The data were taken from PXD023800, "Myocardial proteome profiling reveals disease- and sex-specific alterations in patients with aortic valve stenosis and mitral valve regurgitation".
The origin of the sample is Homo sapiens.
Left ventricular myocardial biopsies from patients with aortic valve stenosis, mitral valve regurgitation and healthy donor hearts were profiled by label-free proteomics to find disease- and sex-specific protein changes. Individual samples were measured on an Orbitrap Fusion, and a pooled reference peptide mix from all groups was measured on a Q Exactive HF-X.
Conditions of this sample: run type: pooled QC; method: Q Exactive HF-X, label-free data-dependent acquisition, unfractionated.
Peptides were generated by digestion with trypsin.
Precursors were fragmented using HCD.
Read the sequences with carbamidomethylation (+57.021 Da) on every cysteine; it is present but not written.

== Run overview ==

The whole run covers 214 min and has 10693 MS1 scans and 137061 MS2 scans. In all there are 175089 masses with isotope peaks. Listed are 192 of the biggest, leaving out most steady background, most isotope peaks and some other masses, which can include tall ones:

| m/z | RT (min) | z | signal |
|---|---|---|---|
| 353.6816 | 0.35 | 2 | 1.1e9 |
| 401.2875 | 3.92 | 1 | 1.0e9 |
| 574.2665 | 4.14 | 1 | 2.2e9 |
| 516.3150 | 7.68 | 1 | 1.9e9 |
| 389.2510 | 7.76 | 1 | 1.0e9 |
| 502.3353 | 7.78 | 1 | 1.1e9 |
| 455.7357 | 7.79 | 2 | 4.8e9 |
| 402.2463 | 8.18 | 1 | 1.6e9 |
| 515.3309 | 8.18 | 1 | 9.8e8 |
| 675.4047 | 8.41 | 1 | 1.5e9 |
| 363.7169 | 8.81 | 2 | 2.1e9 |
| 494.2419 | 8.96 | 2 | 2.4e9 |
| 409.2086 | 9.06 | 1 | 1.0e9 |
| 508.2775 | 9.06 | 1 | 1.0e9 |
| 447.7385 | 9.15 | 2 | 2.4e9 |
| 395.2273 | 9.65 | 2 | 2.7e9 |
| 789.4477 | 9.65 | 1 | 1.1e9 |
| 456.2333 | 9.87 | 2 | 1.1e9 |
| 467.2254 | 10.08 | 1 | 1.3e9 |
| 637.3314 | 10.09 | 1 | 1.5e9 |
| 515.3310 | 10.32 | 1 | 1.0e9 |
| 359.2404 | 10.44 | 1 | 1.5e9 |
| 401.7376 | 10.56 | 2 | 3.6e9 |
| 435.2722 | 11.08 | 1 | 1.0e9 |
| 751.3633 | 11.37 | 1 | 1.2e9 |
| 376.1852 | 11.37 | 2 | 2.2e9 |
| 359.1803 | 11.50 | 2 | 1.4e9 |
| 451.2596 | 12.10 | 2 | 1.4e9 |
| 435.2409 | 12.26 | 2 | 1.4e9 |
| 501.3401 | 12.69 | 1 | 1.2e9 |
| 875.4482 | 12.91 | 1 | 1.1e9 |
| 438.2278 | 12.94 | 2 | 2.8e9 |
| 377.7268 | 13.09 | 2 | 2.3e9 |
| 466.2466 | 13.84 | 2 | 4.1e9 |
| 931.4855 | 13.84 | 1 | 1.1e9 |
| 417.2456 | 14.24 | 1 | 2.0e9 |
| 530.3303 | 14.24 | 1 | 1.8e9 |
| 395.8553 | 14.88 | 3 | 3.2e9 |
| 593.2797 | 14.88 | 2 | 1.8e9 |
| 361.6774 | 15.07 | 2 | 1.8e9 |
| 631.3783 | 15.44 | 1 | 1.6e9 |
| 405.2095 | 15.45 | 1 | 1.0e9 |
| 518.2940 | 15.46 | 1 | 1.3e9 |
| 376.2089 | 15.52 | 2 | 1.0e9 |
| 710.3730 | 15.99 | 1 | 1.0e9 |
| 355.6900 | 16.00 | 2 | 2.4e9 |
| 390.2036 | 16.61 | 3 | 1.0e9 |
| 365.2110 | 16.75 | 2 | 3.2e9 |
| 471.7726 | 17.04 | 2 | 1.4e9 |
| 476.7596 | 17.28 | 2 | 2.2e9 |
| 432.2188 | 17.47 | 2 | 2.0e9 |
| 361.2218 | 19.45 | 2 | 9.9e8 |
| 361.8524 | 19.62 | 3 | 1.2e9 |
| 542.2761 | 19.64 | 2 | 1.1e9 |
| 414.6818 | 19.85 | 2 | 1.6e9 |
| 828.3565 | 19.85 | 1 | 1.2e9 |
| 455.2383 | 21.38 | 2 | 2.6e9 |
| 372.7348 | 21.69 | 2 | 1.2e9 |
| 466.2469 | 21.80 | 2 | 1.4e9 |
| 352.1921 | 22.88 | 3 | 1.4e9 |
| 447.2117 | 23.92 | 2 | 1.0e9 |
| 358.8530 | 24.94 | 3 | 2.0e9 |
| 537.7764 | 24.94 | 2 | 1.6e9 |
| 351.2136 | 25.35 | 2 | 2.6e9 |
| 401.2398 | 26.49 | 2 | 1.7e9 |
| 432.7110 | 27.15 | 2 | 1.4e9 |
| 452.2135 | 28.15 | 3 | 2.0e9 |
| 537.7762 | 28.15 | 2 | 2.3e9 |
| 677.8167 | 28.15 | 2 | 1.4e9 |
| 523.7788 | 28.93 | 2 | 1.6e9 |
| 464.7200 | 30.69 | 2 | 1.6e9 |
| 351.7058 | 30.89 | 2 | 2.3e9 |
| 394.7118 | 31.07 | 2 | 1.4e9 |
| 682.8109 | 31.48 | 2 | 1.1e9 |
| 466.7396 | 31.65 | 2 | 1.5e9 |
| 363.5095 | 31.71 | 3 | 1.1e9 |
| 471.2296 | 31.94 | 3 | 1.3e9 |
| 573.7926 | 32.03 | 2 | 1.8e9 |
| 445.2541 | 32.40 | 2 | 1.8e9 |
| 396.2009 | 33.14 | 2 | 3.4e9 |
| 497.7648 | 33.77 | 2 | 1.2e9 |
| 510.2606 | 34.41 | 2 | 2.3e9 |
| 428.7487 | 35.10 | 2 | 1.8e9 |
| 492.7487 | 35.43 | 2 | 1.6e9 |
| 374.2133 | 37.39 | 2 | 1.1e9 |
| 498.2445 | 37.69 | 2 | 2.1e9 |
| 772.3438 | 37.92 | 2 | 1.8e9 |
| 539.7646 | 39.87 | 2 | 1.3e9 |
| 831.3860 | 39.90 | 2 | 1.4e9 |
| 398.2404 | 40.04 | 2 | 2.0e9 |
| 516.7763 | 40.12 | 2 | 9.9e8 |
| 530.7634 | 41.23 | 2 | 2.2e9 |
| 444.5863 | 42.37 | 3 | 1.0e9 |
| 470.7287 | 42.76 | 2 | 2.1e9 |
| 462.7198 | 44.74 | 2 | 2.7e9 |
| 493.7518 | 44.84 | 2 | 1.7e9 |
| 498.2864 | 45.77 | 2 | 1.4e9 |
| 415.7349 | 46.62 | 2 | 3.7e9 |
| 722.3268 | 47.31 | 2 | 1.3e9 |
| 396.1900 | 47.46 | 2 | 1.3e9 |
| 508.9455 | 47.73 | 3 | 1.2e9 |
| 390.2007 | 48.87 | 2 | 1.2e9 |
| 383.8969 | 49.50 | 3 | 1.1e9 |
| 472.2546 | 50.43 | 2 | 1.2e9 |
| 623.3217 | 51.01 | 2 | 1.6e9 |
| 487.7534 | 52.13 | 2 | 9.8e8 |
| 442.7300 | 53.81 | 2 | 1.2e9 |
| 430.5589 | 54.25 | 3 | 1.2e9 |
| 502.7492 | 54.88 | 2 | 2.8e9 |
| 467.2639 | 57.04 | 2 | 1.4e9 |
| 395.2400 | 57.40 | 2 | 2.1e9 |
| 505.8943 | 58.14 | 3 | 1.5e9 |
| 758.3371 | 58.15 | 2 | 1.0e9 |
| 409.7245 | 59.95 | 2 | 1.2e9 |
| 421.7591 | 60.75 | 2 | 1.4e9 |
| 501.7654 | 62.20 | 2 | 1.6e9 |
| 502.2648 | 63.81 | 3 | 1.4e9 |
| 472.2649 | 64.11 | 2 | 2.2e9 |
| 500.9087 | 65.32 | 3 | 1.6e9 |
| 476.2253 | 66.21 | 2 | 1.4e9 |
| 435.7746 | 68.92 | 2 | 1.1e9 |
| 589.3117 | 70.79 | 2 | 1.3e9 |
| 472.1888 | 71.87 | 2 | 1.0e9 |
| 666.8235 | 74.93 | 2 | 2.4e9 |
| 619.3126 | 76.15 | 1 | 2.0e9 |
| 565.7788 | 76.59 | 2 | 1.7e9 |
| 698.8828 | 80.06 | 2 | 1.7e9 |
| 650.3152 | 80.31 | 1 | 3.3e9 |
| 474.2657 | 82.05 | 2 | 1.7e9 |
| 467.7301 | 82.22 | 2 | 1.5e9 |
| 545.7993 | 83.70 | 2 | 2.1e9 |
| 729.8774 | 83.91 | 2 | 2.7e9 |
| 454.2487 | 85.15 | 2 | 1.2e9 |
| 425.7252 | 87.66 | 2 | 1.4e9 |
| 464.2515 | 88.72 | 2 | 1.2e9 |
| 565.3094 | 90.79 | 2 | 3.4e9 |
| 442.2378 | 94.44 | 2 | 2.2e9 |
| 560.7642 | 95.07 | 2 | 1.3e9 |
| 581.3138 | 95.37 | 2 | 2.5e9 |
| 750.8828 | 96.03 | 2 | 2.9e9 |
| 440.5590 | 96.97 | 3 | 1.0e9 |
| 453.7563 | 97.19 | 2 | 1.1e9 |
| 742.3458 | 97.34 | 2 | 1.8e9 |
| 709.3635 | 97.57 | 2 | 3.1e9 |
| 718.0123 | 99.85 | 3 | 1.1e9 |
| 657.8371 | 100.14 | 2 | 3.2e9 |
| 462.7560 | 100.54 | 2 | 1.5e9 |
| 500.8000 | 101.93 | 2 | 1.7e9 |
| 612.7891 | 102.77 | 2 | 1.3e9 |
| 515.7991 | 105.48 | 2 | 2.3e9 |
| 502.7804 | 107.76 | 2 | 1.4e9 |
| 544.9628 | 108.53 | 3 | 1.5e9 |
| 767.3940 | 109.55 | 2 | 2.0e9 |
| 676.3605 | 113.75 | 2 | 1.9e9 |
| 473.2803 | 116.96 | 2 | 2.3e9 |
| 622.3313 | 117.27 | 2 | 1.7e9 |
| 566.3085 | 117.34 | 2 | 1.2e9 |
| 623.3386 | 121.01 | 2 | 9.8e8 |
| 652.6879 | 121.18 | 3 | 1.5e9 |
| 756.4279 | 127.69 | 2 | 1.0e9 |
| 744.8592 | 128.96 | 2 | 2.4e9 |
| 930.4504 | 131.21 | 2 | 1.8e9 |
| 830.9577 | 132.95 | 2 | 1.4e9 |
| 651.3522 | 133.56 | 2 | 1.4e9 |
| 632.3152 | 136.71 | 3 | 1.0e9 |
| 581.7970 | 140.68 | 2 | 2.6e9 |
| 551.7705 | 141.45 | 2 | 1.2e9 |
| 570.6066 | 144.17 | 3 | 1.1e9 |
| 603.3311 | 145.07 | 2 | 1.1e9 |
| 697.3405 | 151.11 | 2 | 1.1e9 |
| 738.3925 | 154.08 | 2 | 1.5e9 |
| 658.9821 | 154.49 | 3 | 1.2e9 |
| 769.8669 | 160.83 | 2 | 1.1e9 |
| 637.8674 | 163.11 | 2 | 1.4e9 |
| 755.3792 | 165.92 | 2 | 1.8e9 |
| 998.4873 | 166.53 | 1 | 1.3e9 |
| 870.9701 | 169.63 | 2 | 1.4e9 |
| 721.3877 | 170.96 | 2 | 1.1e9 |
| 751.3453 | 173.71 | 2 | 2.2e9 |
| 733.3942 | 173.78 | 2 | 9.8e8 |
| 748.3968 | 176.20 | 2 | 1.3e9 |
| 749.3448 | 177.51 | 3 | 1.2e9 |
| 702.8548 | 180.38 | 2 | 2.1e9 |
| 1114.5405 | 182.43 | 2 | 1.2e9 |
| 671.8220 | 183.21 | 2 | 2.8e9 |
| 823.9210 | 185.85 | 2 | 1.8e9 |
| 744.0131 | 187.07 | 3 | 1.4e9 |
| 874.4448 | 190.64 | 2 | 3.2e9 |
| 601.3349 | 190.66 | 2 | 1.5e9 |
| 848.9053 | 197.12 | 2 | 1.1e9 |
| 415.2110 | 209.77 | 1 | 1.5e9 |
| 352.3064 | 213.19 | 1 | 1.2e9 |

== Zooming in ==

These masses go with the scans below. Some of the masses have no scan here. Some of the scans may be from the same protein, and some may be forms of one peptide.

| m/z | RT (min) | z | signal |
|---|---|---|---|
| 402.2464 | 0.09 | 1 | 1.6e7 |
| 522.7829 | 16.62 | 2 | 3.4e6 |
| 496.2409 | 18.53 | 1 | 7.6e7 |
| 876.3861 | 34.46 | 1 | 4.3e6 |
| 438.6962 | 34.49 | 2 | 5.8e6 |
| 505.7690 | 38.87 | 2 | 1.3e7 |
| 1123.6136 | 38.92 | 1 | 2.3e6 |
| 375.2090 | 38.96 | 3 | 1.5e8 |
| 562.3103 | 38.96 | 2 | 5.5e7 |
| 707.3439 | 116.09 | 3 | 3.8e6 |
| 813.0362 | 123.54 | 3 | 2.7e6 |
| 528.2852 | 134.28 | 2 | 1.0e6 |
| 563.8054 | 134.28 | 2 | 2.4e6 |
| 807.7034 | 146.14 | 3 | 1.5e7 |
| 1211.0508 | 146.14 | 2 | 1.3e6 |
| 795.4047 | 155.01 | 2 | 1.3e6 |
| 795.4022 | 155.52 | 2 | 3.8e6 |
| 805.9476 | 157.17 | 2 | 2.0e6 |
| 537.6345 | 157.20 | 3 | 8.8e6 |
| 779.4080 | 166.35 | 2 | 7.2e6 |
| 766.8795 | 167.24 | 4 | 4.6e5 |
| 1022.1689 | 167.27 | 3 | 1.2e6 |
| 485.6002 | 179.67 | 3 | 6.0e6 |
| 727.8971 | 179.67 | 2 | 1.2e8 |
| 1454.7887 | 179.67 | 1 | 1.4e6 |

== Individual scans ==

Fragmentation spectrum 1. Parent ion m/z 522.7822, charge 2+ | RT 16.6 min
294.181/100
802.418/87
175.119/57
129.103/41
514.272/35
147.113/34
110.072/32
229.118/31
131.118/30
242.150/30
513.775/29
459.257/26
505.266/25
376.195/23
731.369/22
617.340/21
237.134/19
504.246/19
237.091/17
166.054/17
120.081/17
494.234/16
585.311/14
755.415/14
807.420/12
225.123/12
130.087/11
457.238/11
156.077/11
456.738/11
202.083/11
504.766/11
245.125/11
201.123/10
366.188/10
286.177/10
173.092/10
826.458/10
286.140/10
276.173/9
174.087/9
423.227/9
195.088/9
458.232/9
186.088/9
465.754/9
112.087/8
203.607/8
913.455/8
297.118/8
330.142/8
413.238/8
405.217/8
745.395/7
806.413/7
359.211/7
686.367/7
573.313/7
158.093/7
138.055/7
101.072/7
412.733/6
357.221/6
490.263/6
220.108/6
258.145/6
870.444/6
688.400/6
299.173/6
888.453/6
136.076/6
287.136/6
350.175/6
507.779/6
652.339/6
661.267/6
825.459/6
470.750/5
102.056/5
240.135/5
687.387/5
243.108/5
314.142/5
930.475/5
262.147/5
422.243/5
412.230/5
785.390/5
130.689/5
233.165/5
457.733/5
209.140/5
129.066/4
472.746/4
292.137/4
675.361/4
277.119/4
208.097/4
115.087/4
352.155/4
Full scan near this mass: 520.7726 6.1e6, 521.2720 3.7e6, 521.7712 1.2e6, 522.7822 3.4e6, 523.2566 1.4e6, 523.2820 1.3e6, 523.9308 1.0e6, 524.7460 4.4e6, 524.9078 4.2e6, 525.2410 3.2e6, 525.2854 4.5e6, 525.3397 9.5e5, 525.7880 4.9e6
Explained peaks: {"175.12": "y1 +R", "262.15": "y2 +S", "359.21": "y3 +P", "422.24": "y8++", "465.75": "y9++ +S", "202.08": "b2 +NS", "330.14": "b4 +AG", "686.37": "b7 +ISR", "870.44": "b9 +PS", "158.09": "y1-NH3", "585.31": "y5-NH3", "755.42": "y7-NH3", "825.46": "y8-H2O", "826.46": "y8-NH3", "413.24": "y8-H2O++", "457.24": "y9-NH3++", "174.09": "a2", "245.13": "a3", "513.78": "prec-H2O++", "514.27": "prec-NH3++", "240.14": "internal-GIS-H2O", "258.15": "internal-GIS", "112.09": "Imm-R-NH3"}
Peptide: NSAGISRPSR 0.90
Probably mixed in: LQGQLQGGSR (2+), giving b2 242.15, b3 299.17, y4 376.20, y6 617.34, y7 745.40, y8 802.42, y9 930.48

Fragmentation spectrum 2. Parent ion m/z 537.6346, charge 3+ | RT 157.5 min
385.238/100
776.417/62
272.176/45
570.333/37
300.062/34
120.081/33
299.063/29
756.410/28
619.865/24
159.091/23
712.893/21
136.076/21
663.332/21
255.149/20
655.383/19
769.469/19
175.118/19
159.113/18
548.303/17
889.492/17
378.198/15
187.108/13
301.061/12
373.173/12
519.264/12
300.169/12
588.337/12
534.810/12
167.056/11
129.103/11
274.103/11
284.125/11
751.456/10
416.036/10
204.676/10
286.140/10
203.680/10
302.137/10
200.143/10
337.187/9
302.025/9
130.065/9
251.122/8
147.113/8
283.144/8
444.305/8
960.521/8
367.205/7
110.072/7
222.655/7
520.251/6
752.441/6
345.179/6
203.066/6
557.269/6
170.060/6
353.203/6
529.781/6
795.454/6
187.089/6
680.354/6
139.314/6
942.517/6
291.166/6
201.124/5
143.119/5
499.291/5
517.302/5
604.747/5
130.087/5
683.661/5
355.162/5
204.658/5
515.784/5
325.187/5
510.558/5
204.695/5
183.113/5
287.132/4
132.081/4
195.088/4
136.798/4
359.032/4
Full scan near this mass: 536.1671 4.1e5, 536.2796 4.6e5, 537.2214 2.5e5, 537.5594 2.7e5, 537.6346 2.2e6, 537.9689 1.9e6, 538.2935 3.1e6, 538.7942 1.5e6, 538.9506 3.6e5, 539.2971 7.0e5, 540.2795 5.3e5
Explained peaks: {"175.12": "y1 +R", "444.31": "y3 +LR", "222.66": "y3++", "769.47": "y6 +PLD", "385.24": "y6++", "499.29": "y8++ +LD", "534.81": "y9++ +A", "570.33": "y10++ +A", "619.87": "y11++ +V", "655.38": "y12++ +A", "712.89": "y13++ +D", "756.41": "y14++ +S", "187.11": "b2 +VS", "302.14": "b3 +D", "373.17": "b4 +A", "751.46": "y6-H2O", "752.44": "y6-NH3", "284.13": "b3-H2O", "355.16": "b4-H2O", "159.11": "a2", "345.18": "a4", "274.10": "internal-SDA", "286.14": "internal-DAV"}
Peptide: VSDAVAALDPLDLRR 0.99
Probably mixed in: WLLDGISSGK (2+), giving y1 147.11, y3 291.17, b2 300.17, y4 378.20, y6 548.30, y7 663.33, y8 776.42

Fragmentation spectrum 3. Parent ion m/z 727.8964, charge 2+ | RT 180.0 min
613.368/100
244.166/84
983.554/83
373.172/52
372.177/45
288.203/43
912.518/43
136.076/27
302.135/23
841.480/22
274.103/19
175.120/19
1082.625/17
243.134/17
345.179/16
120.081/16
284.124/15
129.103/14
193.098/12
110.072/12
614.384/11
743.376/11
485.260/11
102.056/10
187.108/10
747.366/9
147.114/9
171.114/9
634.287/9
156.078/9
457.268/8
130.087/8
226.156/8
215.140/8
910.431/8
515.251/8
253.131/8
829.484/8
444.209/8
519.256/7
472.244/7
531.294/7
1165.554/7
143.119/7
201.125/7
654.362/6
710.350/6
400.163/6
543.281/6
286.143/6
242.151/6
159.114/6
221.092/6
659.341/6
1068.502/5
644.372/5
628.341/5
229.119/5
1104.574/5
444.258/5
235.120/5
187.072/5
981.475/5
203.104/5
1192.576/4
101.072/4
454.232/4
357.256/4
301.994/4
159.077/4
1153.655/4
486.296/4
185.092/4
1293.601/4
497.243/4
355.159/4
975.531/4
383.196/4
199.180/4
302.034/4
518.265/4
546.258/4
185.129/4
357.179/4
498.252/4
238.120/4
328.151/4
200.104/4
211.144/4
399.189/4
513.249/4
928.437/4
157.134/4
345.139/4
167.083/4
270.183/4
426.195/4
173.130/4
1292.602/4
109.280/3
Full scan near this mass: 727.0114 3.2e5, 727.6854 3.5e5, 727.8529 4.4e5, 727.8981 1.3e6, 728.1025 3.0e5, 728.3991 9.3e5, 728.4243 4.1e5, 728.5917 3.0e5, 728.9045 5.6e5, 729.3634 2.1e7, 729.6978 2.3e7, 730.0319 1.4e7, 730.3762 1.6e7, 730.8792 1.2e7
Against scan 2, the neutral mass is about 156.10 Da lighter. Recurring here: scan 2's b2, b3, b4 and y1. Shifted by that mass: scan 2's y3 to 288.20 (y2 here), y6 to 613.37 (y5 here).
Explained peaks: {"175.12": "y1 +R", "288.20": "y2 +L", "613.37": "y5 +PLD", "841.48": "y7 +LD", "912.52": "y8 +A", "983.55": "y9 +A", "1082.63": "y10 +V", "1153.66": "y11 +A", "187.11": "b2 +VS", "302.14": "b3 +D", "373.17": "b4 +A", "472.24": "b5 +V", "543.28": "b6 +A", "284.12": "b3-H2O", "355.16": "b4-H2O", "454.23": "b5-H2O", "159.11": "a2", "345.18": "a4", "143.12": "internal-AV-CO", "157.13": "internal-AL-CO", "159.08": "internal-DA-CO", "171.11": "internal-AV", "185.13": "internal-AL", "187.07": "internal-DA", "201.13": "internal-LD-CO", "211.14": "internal-PL", "229.12": "internal-LD", "242.15": "internal-AVA", "274.10": "internal-SDA", "286.14": "internal-DAV", "357.18": "internal-DAVA"}
Peptide: VSDAVAALDPLDLR 0.99

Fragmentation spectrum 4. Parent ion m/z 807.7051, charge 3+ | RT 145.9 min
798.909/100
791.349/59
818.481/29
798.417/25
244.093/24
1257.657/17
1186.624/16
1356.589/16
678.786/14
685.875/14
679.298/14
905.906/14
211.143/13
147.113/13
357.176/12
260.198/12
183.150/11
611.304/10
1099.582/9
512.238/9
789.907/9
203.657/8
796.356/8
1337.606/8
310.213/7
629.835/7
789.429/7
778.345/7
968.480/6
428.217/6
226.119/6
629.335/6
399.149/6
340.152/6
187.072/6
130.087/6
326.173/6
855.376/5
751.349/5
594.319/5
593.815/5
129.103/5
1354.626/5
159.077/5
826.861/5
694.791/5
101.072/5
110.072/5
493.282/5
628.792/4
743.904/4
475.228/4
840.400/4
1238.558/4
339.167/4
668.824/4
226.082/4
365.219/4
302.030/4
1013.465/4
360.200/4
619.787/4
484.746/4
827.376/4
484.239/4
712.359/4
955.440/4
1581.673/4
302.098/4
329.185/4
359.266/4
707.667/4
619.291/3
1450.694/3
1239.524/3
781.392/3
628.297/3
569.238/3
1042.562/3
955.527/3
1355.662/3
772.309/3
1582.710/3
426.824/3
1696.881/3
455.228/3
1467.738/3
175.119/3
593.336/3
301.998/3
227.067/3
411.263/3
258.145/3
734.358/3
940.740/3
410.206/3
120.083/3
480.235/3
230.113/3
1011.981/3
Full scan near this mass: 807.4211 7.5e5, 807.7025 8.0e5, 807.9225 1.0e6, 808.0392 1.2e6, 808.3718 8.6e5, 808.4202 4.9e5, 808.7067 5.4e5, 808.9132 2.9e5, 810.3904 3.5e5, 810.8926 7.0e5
Explained peaks: {"175.12": "y1 +R", "360.20": "y3 +AN", "475.23": "y4 +D", "772.31": "y6 +CH", "1013.47": "y8 +LQ", "1356.59": "y11 +PMD", "678.79": "y11++", "1581.67": "y14 +PGA", "791.35": "y14++", "826.86": "y15++ +A", "855.38": "y16++ +G", "905.91": "y17++ +T", "955.44": "y18++ +V", "1011.98": "y19++ +L", "187.07": "b2 +DA", "302.10": "b3 +D", "399.15": "b4 +P", "512.24": "b5 +L", "611.30": "b6 +V", "712.36": "b7 +T", "840.40": "b9 +GA", "159.08": "a2", "484.24": "a5", "226.12": "internal-GAP", "230.11": "internal-TGA", "258.15": "internal-VTG", "310.21": "internal-PLV", "326.17": "internal-DPL", "329.19": "internal-VTGA", "357.18": "internal-DLQ", "411.26": "internal-PLVT", "569.24": "internal-PGAPMD", "101.07": "Imm-Q", "110.07": "Imm-H"}
Peptide: DADPLVTGAPGAPMDLQCHDANR 0.99

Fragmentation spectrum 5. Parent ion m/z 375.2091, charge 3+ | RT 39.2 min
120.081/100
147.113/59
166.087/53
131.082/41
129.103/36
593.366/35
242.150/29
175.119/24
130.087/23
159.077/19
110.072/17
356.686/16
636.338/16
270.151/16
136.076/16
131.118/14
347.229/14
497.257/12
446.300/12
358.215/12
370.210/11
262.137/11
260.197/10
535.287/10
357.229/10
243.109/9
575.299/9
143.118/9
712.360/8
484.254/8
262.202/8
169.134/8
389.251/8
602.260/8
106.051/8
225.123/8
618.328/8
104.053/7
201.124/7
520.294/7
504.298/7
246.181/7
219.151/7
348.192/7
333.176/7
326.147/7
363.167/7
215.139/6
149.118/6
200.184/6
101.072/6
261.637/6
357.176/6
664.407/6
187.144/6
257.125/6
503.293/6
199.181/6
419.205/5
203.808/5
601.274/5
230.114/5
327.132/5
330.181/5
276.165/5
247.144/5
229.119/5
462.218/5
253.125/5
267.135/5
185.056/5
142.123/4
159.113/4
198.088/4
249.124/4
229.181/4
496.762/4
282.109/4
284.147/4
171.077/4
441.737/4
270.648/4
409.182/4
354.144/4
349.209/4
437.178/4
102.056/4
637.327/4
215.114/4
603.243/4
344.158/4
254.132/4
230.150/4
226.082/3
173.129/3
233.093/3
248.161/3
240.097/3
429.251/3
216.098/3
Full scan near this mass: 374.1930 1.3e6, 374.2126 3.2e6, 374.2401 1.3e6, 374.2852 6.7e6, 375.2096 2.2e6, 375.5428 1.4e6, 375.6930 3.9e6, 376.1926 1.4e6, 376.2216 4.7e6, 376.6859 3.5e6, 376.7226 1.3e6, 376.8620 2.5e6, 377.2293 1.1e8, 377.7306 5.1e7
Explained peaks: {"147.11": "y1 +K", "333.18": "y3 +GE", "462.22": "y4 +E", "575.30": "y5 +L", "712.36": "y6 +H", "356.69": "y6++", "441.74": "y8++ +AV", "242.15": "b2 +LQ", "129.10": "y1-H2O", "130.09": "y1-NH3", "496.76": "y9-H2O++", "497.26": "y9-NH3++", "225.12": "b2-NH3", "101.07": "Imm-Q", "102.06": "Imm-E", "110.07": "Imm-H"}
Peptide: LQAVHLEGEK 0.99

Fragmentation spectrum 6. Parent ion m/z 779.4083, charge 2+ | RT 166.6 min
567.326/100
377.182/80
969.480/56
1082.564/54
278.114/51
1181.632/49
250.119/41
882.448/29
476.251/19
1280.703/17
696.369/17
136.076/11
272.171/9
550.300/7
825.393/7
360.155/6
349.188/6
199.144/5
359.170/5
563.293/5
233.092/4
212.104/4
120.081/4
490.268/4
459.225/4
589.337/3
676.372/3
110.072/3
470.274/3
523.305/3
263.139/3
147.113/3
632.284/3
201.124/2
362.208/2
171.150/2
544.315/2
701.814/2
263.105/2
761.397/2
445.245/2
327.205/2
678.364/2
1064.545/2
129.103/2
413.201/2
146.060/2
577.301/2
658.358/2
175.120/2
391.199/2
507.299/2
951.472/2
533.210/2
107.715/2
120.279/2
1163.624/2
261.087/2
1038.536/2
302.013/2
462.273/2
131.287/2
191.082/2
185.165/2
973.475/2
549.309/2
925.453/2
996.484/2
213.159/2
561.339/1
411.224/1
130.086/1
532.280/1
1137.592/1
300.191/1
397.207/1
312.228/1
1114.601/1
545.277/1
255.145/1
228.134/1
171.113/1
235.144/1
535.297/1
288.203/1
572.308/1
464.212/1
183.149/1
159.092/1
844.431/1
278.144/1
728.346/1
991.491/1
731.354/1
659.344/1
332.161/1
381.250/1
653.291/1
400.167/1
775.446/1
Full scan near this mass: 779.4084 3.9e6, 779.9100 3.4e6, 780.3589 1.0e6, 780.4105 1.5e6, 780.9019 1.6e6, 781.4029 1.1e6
Explained peaks: {"175.12": "y1 +R", "272.17": "y2 +P", "470.27": "y4 +PT", "567.33": "y5 +P", "696.37": "y6 +E", "882.45": "y7 +W", "969.48": "y8 +S", "1082.56": "y9 +L", "1181.63": "y10 +V", "1280.70": "y11 +V", "278.11": "b2 +NY", "377.18": "b3 +V", "476.25": "b4 +V", "589.34": "b5 +L", "676.37": "b6 +S", "991.49": "b8 +WE", "255.15": "y2-NH3", "550.30": "y5-NH3", "678.36": "y6-H2O", "951.47": "y8-H2O", "1064.55": "y9-H2O", "1163.62": "y10-H2O", "261.09": "b2-NH3", "359.17": "b3-H2O", "360.16": "b3-NH3", "459.23": "b4-NH3", "572.31": "b5-NH3", "658.36": "b6-H2O", "659.34": "b6-NH3", "844.43": "b7-H2O", "973.48": "b8-H2O", "250.12": "a2", "349.19": "a3", "561.34": "a5", "171.15": "internal-VV-CO", "185.17": "internal-VL-CO", "199.14": "internal-VV", "201.12": "internal-LS", "213.16": "internal-VL", "235.14": "internal-YV-CO", "263.14": "internal-YV", "300.19": "internal-VLS", "312.23": "internal-VVL", "362.21": "internal-YVV", "136.08": "Imm-Y", "159.09": "Imm-W"}
Peptide: NYVVLSWEPPTPR 0.99

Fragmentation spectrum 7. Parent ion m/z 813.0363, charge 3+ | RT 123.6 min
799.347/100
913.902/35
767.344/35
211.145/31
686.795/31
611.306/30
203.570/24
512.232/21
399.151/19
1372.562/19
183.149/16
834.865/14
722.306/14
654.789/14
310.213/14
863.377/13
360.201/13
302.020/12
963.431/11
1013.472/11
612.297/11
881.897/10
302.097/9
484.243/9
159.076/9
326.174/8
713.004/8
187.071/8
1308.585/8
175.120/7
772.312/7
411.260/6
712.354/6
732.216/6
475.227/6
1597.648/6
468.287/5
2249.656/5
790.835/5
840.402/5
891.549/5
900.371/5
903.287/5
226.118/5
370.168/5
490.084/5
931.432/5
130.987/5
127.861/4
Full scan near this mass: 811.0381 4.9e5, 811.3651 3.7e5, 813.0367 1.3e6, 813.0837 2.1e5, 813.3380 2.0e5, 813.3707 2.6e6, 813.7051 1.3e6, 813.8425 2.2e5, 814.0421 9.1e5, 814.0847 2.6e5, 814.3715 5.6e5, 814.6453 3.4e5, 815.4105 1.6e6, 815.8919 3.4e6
Against scan 4, this peptide measures about 15.99 Da heavier. Recurring here: that scan's b6, b7, b9, y1, y3, y4, y6 and y8. Shifted by that mass, divided by the ion's charge: that scan's y11 to 1372.56, y11++ to 686.80, y14++ to 799.35, y15++ to 834.87, y16++ to 863.38.
Explained peaks: {"175.12": "y1 +R", "360.20": "y3 +AN", "475.23": "y4 +D", "772.31": "y6 +CH", "900.37": "y7 +Q", "1013.47": "y8 +L", "1372.56": "y11 +PM(ox)D", "686.80": "y11++", "722.31": "y12++ +A", "799.35": "y14++ +PG", "834.87": "y15++ +A", "863.38": "y16++ +G", "913.90": "y17++ +T", "963.43": "y18++ +V", "187.07": "b2 +DA", "302.10": "b3 +D", "399.15": "b4 +P", "512.23": "b5 +L", "611.31": "b6 +V", "712.35": "b7 +T", "840.40": "b9 +GA", "654.79": "y11-CH4SO++", "767.34": "y14-CH4SO++", "790.84": "y14-NH3++", "881.90": "y17-CH4SO++", "931.43": "y18-CH4SO++", "159.08": "a2", "484.24": "a5", "183.15": "internal-PL-CO", "211.15": "internal-PL", "226.12": "internal-GAP", "310.21": "internal-PLV", "326.17": "internal-DPL", "411.26": "internal-PLVT"}
Peptide: DADPLVTGAPGAPM(ox)DLQCHDANR 0.99

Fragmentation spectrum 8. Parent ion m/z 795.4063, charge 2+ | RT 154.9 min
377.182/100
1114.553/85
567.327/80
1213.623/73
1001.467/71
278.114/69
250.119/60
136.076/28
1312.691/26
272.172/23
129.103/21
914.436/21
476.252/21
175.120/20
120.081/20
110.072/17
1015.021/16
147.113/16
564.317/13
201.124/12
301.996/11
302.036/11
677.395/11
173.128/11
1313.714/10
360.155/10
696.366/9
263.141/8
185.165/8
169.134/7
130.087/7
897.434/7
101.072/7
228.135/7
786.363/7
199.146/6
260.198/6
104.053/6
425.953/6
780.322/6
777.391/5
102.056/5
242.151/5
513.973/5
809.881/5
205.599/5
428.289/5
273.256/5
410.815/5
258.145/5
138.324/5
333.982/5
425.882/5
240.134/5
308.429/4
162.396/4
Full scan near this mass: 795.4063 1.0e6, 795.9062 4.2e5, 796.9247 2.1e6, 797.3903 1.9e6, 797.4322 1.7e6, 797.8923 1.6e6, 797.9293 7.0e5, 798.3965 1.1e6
Relative to scan 6, this peptide measures about 32.00 Da heavier. Shared peaks include scan 6's b2, b3, b4, y1, y2, y5 and y6. Moved by the same mass: scan 6's y7 to 914.44, y8 to 1001.47, y9 to 1114.55, y10 to 1213.62, y11 to 1312.69.
Explained peaks: {"175.12": "y1 +R", "272.17": "y2 +P", "567.33": "y5 +PPT", "696.37": "y6 +E", "914.44": "y7 +W(diox)", "1001.47": "y8 +S", "1114.55": "y9 +L", "1213.62": "y10 +V", "1312.69": "y11 +V", "278.11": "b2 +NY", "377.18": "b3 +V", "476.25": "b4 +V", "360.16": "b3-NH3", "250.12": "a2", "173.13": "internal-LS-CO", "199.15": "internal-VV", "201.12": "internal-LS", "263.14": "internal-YV", "102.06": "Imm-E", "136.08": "Imm-Y"}
Peptide: NYVVLSW(diox)EPPTPR 0.90

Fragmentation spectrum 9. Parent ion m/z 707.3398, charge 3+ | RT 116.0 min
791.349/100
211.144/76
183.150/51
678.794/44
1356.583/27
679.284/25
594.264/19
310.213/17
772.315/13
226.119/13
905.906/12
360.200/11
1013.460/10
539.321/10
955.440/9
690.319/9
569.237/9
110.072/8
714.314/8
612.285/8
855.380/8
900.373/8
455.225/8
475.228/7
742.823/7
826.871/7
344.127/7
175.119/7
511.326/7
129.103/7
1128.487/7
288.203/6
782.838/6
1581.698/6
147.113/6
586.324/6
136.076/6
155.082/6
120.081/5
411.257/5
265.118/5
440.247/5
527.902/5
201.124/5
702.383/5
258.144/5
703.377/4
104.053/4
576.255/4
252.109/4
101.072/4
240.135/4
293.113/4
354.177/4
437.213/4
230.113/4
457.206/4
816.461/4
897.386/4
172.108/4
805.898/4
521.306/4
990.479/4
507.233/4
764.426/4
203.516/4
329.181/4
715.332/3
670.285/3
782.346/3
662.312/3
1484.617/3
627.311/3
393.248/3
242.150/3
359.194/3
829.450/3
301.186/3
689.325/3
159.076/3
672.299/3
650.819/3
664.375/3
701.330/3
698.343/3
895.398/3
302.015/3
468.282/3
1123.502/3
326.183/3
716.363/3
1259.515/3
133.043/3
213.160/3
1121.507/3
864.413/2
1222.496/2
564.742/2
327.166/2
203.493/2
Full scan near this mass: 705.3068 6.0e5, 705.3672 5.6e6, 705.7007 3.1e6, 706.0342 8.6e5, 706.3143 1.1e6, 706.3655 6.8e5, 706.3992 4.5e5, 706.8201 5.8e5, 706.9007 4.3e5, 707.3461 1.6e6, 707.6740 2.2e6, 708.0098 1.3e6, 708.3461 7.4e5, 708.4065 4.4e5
Relative to scan 4, the neutral mass is about 301.10 Da lighter. The peaks in common include that scan's y11, y11++, y14, y14++, y15++, y16++, y17++ and y18++. Moved by the same mass: scan 4's b5 to 211.14 (b2 here), b6 to 310.21 (b3 here), b7 to 411.26 (b4 here).
Explained peaks: {"175.12": "y1 +R", "360.20": "y3 +AN", "475.23": "y4 +D", "612.29": "y5 +H", "772.32": "y6 +C", "900.37": "y7 +Q", "1013.46": "y8 +L", "507.23": "y8++", "1128.49": "y9 +D", "564.74": "y9++", "1259.52": "y10 +M", "1356.58": "y11 +P", "678.79": "y11++", "714.31": "y12++ +A", "742.82": "y13++ +G", "1581.70": "y14 +P", "791.35": "y14++", "826.87": "y15++ +A", "855.38": "y16++ +G", "905.91": "y17++ +T", "955.44": "y18++ +V", "211.14": "b2 +PL", "310.21": "b3 +V", "411.26": "b4 +T", "468.28": "b5 +G", "539.32": "b6 +A", "764.43": "b9 +PGA", "670.29": "y11-NH3++", "782.35": "y14-H2O++", "782.84": "y14-NH3++", "897.39": "y17-NH3++", "393.25": "b4-H2O", "521.31": "b6-H2O", "183.15": "a2", "511.33": "a6", "701.33": "prec-H2O+++", "155.08": "internal-PG", "159.08": "internal-TG", "201.12": "internal-VT", "213.16": "internal-LV", "226.12": "internal-GAP", "230.11": "internal-TGA", "240.14": "internal-VTG-H2O", "242.15": "internal-LQ", "258.14": "internal-VTG", "327.17": "internal-TGAP", "329.18": "internal-VTGA", "344.13": "internal-PMD", "569.24": "internal-PGAPMD", "101.07": "Imm-Q", "104.05": "Imm-M", "110.07": "Imm-H", "133.04": "Imm-C(cam)"}
Peptide: PLVTGAPGAPMDLQCHDANR 0.99

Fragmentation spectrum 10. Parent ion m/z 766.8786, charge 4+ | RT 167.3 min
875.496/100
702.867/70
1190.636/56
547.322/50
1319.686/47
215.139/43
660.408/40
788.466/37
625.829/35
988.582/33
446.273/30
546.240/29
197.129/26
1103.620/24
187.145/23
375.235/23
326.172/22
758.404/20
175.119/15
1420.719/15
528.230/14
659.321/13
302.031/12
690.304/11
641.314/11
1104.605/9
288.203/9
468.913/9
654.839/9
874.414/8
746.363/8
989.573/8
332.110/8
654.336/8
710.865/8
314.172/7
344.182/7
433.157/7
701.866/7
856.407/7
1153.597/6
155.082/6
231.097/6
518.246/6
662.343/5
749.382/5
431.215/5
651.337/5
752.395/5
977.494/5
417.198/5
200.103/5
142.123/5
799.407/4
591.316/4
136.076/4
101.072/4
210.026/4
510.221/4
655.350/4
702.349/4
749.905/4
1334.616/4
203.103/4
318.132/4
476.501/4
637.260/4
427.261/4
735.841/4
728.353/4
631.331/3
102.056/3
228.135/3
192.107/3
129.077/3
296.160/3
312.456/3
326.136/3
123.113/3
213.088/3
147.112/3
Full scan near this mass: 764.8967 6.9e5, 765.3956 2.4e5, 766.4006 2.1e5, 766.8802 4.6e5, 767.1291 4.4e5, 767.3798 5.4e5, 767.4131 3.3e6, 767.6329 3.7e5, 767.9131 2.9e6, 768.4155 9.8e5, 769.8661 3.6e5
Explained peaks: {"175.12": "y1 +R", "375.24": "y3 +IS", "591.32": "y5 +SE", "296.16": "y5++", "662.34": "y6 +A", "799.41": "y7 +H", "1153.60": "y11", "625.83": "y12++ +P", "654.34": "y13++ +G", "702.87": "y14++ +P", "468.91": "y14+++", "752.40": "y15++ +V", "314.17": "b3 +EIA", "427.26": "b4 +I", "102.06": "a1", "215.14": "a2", "417.20": "internal-SEIS", "101.07": "Imm-Q", "136.08": "Imm-Y", "654.84": "y13++ isotope"}
Peptide: EIAIYQDDLEGDAQVPGPPTGVHASEISR 0.90
Probably mixed in: ITESDLSQLTASIR (2+), giving y2 288.20, b3 344.18, b4 431.22, y4 446.27, b5 546.24, y5 547.32, b6 659.32, y6 660.41, b7 746.36, y7 788.47, b8 874.41, y8 875.50, y9 988.58, y11 1190.64, y12 1319.69

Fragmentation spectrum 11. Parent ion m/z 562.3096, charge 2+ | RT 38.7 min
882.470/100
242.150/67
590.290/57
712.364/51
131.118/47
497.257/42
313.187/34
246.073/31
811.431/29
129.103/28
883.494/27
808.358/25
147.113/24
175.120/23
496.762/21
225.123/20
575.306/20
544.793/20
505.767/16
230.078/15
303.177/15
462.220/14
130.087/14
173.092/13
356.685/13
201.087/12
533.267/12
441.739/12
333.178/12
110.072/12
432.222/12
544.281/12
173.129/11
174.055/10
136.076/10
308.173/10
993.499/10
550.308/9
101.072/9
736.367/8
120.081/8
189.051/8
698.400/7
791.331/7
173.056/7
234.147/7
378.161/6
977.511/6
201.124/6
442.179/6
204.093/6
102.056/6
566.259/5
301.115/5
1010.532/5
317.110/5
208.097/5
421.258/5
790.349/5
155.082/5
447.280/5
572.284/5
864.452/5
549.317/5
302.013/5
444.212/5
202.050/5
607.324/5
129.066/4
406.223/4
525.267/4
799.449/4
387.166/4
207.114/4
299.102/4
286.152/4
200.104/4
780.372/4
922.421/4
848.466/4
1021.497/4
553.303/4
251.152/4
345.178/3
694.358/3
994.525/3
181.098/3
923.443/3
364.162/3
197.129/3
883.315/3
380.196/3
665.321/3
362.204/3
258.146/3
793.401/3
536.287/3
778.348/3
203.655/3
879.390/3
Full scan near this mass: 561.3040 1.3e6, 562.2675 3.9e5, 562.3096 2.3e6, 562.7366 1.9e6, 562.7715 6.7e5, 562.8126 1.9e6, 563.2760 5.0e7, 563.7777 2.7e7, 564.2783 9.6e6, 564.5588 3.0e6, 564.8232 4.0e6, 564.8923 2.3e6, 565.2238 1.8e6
The same neutral mass as scan 5, in a different charge state. Shared peaks include that scan's b2, y1, y3, y4, y5, y6, y6++ and y8++.
Explained peaks: {"147.11": "y1 +K", "333.18": "y3 +GE", "462.22": "y4 +E", "575.31": "y5 +L", "712.36": "y6 +H", "356.69": "y6++", "811.43": "y7 +V", "406.22": "y7++", "882.47": "y8 +A", "441.74": "y8++", "1010.53": "y9 +Q", "505.77": "y9++", "242.15": "b2 +LQ", "313.19": "b3 +A", "549.32": "b5 +VH", "848.47": "b8 +LEG", "977.51": "b9 +E", "129.10": "y1-H2O", "130.09": "y1-NH3", "258.15": "y2-H2O", "444.21": "y4-H2O", "694.36": "y6-H2O", "864.45": "y8-H2O", "993.50": "y9-NH3", "496.76": "y9-H2O++", "497.26": "y9-NH3++", "225.12": "b2-NH3", "553.30": "prec-H2O++", "200.10": "internal-QA", "251.15": "internal-HL", "308.17": "internal-AVH", "380.20": "internal-HLE", "421.26": "internal-AVHL", "101.07": "Imm-Q", "102.06": "Imm-E", "110.07": "Imm-H"}
Peptide: LQAVHLEGEK 0.99

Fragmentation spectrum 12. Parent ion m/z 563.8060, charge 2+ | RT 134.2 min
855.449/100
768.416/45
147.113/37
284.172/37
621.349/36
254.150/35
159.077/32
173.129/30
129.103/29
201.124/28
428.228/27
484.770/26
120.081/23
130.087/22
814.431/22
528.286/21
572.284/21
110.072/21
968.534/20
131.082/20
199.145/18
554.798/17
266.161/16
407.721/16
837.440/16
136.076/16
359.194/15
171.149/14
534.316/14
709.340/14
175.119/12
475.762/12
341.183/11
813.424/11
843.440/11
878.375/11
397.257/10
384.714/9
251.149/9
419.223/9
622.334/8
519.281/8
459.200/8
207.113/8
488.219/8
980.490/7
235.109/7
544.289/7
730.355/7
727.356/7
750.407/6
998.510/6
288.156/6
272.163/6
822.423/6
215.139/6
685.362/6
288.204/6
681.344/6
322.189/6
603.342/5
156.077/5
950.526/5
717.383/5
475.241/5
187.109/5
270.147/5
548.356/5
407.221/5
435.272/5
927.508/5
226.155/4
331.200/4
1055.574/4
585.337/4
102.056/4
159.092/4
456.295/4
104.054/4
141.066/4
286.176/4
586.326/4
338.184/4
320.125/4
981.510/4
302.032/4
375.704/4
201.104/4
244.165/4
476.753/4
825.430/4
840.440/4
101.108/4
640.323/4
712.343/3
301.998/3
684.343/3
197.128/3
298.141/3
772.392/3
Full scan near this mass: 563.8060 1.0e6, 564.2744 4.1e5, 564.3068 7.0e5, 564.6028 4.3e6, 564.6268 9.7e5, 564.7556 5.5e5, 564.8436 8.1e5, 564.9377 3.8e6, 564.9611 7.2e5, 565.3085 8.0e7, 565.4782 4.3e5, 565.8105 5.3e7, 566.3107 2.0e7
Explained peaks: {"147.11": "y1 +K", "284.17": "y2 +H", "397.26": "y3 +L", "534.32": "y4 +H", "621.35": "y5 +S", "768.42": "y6 +F", "384.71": "y6++", "855.45": "y7 +S", "428.23": "y7++", "968.53": "y8 +L", "484.77": "y8++", "1055.57": "y9 +S", "528.29": "y9++", "159.08": "b2 +AS", "272.16": "b3 +L", "359.19": "b4 +S", "730.36": "b7 +FSH", "843.44": "b8 +L", "980.49": "b9 +H", "129.10": "y1-H2O", "130.09": "y1-NH3", "266.16": "y2-H2O", "603.34": "y5-H2O", "750.41": "y6-H2O", "375.70": "y6-H2O++", "837.44": "y7-H2O", "419.22": "y7-H2O++", "950.53": "y8-H2O", "475.76": "y8-H2O++", "519.28": "y9-H2O++", "141.07": "b2-H2O", "254.15": "b3-H2O", "341.18": "b4-H2O", "712.34": "b7-H2O", "825.43": "b8-H2O", "131.08": "a2", "244.17": "a3", "331.20": "a4", "554.80": "prec-H2O++", "173.13": "internal-SL-CO", "201.12": "internal-SL", "207.11": "internal-SF-CO", "235.11": "internal-SF", "251.15": "internal-HL", "270.15": "internal-SLS-H2O", "288.16": "internal-SLS", "338.18": "internal-SHL", "459.20": "internal-SFSH", "475.24": "internal-SHLH", "101.11": "Imm-K", "110.07": "Imm-H", "120.08": "Imm-F"}
Peptide: ASLSFSHLHK 0.99

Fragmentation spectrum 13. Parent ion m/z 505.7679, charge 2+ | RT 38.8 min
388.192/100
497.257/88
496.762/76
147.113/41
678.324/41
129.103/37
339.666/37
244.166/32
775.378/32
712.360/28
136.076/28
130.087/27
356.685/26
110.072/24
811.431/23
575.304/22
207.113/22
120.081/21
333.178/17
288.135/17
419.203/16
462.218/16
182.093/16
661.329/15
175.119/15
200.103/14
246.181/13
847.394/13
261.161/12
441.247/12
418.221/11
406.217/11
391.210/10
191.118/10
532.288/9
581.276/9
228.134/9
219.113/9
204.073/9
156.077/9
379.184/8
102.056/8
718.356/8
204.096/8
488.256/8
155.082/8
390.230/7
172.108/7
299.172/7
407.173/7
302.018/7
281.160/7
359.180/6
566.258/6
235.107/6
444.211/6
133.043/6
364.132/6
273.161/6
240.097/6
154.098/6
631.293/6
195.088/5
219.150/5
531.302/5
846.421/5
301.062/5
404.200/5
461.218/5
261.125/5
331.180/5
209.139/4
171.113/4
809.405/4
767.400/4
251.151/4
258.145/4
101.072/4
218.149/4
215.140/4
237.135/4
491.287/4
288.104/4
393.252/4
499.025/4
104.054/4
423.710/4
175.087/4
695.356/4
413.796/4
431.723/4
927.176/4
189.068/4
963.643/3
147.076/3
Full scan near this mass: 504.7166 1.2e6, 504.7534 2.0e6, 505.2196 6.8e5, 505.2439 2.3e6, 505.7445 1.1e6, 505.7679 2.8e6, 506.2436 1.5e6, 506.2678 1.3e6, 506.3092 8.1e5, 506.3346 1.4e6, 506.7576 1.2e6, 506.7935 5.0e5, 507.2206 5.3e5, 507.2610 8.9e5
Compared with scan 11, the neutral mass is about 113.08 Da lighter. Shared peaks include scan 11's y1, y3, y4, y5, y6, y6++, y7 and y7++. Moved by the same mass: scan 11's b3 to 200.10 (b2 here).
Explained peaks: {"147.11": "y1 +K", "333.18": "y3 +GE", "462.22": "y4 +E", "575.30": "y5 +L", "712.36": "y6 +H", "356.69": "y6++", "811.43": "y7 +V", "406.22": "y7++", "200.10": "b2 +QA", "299.17": "b3 +V", "129.10": "y1-H2O", "130.09": "y1-NH3", "258.15": "y2-H2O", "444.21": "y4-H2O", "182.09": "b2-H2O", "281.16": "b3-H2O", "418.22": "b4-H2O", "419.20": "b4-NH3", "531.30": "b5-H2O", "532.29": "b5-NH3", "661.33": "b6-NH3", "718.36": "b7-NH3", "847.39": "b8-NH3", "423.71": "b8-H2O++", "101.07": "a1", "172.11": "a2", "496.76": "prec-H2O++", "497.26": "prec-NH3++", "171.11": "internal-AV", "209.14": "internal-VH-CO", "237.14": "internal-VH", "251.15": "internal-HL", "102.06": "Imm-E", "110.07": "Imm-H"}
Peptide: QAVHLEGEK 0.99

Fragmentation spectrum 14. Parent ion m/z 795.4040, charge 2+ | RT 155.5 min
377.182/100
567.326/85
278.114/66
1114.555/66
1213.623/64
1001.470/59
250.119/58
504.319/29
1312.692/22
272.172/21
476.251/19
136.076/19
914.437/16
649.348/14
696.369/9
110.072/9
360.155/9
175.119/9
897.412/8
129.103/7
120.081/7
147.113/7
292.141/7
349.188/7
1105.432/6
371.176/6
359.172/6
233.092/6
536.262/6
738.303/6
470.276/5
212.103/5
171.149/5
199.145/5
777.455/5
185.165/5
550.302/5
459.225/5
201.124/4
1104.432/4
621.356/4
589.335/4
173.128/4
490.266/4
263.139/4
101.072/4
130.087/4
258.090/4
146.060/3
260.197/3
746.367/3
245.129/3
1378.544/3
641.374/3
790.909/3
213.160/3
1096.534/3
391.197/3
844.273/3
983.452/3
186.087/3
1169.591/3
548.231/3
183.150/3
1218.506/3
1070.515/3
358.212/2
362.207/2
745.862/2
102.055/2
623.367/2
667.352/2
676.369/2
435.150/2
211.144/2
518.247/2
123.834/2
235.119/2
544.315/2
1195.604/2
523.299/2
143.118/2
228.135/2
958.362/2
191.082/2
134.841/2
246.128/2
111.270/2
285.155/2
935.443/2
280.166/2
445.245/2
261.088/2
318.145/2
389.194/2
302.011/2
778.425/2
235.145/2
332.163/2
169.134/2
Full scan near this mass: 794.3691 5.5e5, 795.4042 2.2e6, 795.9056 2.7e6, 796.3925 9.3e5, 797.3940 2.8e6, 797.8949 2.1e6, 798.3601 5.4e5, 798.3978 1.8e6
Same precursor as scan 8. Shared peaks include that scan's y2, y5, y6, y7, y8, y9, y10 and y11.
Explained peaks: {"175.12": "y1 +R", "272.17": "y2 +P", "470.28": "y4 +PT", "567.33": "y5 +P", "696.37": "y6 +E", "914.44": "y7 +W(diox)", "1001.47": "y8 +S", "1114.56": "y9 +L", "1213.62": "y10 +V", "1312.69": "y11 +V", "278.11": "b2 +NY", "377.18": "b3 +V", "476.25": "b4 +V", "589.34": "b5 +L", "676.37": "b6 +S", "550.30": "y5-NH3", "897.41": "y7-NH3", "983.45": "y8-H2O", "1096.53": "y9-H2O", "1195.60": "y10-H2O", "261.09": "b2-NH3", "359.17": "b3-H2O", "360.16": "b3-NH3", "459.23": "b4-NH3", "250.12": "a2", "349.19": "a3", "171.15": "internal-VV-CO", "173.13": "internal-LS-CO", "185.17": "internal-VL-CO", "199.15": "internal-VV", "201.12": "internal-LS", "213.16": "internal-VL", "235.15": "internal-YV-CO", "263.14": "internal-YV", "362.21": "internal-YVV", "435.15": "internal-SW(diox)E", "102.06": "Imm-E", "136.08": "Imm-Y"}
Peptide: NYVVLSW(diox)EPPTPR 0.90

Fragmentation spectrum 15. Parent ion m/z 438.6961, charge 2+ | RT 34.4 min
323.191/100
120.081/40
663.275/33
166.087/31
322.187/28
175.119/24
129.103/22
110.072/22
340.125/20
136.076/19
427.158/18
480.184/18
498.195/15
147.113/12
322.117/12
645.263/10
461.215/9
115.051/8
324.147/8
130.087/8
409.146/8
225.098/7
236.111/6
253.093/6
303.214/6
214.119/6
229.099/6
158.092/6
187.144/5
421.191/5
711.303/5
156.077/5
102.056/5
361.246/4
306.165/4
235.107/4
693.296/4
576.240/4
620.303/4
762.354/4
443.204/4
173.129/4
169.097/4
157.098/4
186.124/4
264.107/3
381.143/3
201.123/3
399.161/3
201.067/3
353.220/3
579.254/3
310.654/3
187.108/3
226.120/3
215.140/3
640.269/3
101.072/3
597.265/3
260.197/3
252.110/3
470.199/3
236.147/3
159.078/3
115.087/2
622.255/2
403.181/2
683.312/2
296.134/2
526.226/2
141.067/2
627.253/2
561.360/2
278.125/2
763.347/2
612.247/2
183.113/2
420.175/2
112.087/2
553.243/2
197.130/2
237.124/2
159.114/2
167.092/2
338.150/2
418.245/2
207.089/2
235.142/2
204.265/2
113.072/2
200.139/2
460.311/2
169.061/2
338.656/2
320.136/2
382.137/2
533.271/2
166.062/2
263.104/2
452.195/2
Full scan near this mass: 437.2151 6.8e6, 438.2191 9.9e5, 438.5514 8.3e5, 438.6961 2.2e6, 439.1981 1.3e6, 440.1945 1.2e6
Explained peaks: {"166.09": "y1 +F", "237.12": "y2 +A", "461.22": "y4 +HS", "576.24": "y5 +D", "663.28": "y6 +S", "762.35": "y7 +V", "115.05": "b2 +GG", "214.12": "b3 +V", "553.24": "b6 +SDH", "640.27": "b7 +S", "711.30": "b8 +A", "443.20": "y4-H2O", "645.26": "y6-H2O", "622.26": "b7-H2O", "693.30": "b8-H2O", "186.12": "a3", "683.31": "a8", "278.13": "internal-HSA-H2O", "296.13": "internal-HSA", "322.12": "internal-SDH-H2O", "340.13": "internal-SDH", "427.16": "internal-SDHS", "110.07": "Imm-H", "120.08": "Imm-F", "167.09": "y1 isotope"}
Peptide: GGVSDHSAF 0.99

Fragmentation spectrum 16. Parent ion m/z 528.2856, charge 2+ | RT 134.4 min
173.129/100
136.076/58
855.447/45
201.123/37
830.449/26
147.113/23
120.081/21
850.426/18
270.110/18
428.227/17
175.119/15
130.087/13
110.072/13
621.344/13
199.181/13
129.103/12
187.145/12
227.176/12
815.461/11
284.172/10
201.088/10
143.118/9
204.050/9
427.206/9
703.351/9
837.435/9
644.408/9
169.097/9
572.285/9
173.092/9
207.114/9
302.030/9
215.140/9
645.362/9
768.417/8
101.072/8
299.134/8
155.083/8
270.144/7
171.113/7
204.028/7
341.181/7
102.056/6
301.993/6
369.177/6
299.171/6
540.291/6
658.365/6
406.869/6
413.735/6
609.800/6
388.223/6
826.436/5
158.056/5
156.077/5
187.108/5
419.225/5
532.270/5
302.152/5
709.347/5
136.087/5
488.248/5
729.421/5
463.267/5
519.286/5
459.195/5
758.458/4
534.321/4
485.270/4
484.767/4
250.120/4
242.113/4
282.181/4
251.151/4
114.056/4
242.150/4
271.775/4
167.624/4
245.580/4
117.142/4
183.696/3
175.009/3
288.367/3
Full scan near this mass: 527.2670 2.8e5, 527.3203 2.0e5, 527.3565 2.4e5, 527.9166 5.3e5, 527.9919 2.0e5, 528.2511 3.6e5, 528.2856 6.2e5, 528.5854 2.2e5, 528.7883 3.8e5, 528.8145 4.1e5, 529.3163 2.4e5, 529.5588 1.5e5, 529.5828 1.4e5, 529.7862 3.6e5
Against scan 12, the neutral mass is about 71.04 Da lighter. The two peak together, so the shorter may have broken off the longer in the ion source. Shared peaks include scan 12's y1, y2, y4, y5, y6, y7, y7++ and y8++. Shifted by that mass: scan 12's b3 to 201.12 (b2 here).
Explained peaks: {"147.11": "y1 +K", "284.17": "y2 +H", "534.32": "y4 +HL", "621.34": "y5 +S", "768.42": "y6 +F", "855.45": "y7 +S", "428.23": "y7++", "484.77": "y8++ +L", "201.12": "b2 +SL", "129.10": "y1-H2O", "130.09": "y1-NH3", "837.44": "y7-H2O", "419.23": "y7-H2O++", "270.14": "b3-H2O", "173.13": "a2", "519.29": "prec-H2O++", "459.20": "internal-SFSH", "110.07": "Imm-H", "120.08": "Imm-F", "485.27": "y8++ isotope"}
Peptide: SLSFSHLHK 0.99

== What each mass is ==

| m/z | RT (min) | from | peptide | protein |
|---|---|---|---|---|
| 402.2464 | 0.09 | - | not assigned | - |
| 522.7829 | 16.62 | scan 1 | NSAGISRPSR | MYOM2 |
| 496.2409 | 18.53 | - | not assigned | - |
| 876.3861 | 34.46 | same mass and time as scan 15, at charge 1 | GGVSDHSAF | MYOM2 |
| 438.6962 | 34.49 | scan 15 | GGVSDHSAF | MYOM2 |
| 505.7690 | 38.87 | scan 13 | QAVHLEGEK | MYOM2 |
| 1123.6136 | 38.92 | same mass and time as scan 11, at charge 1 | LQAVHLEGEK | MYOM2 |
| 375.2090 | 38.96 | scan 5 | LQAVHLEGEK | MYOM2 |
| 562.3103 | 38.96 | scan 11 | LQAVHLEGEK | MYOM2 |
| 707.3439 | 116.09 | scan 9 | PLVTGAPGAPMDLQCHDANR | MYOM2 |
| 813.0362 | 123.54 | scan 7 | DADPLVTGAPGAPM(ox)DLQCHDANR | MYOM2 |
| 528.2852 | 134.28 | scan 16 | SLSFSHLHK | MYOM2 |
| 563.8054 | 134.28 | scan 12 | ASLSFSHLHK | MYOM2 |
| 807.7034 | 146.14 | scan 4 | DADPLVTGAPGAPMDLQCHDANR | MYOM2 |
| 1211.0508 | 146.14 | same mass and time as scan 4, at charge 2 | DADPLVTGAPGAPMDLQCHDANR | MYOM2 |
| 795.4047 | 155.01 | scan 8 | NYVVLSW(diox)EPPTPR | MYOM2 |
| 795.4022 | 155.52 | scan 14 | NYVVLSW(diox)EPPTPR | MYOM2 |
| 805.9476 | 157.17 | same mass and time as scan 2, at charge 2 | VSDAVAALDPLDLRR | MYOM2 |
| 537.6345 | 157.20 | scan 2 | VSDAVAALDPLDLRR | MYOM2 |
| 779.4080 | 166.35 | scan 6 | NYVVLSWEPPTPR | MYOM2 |
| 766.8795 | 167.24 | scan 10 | EIAIYQDDLEGDAQVPGPPTGVHASEISR | MYOM2 |
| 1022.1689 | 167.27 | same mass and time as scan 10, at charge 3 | EIAIYQDDLEGDAQVPGPPTGVHASEISR | MYOM2 |
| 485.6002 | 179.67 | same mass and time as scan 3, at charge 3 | VSDAVAALDPLDLR | MYOM2 |
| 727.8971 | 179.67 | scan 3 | VSDAVAALDPLDLR | MYOM2 |
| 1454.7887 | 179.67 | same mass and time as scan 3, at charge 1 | VSDAVAALDPLDLR | MYOM2 |

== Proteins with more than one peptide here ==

- Scans 1, 2, 3, 4, 5, 6, 7, 8, 9, 10, 11, 12, 13, 14, 15 and 16: 12 peptides of Myomesin-2 (MYOM2, P54296). These scans cover residues 338-347, 361-369, 374-396 and 461-537 of its 1465 residues.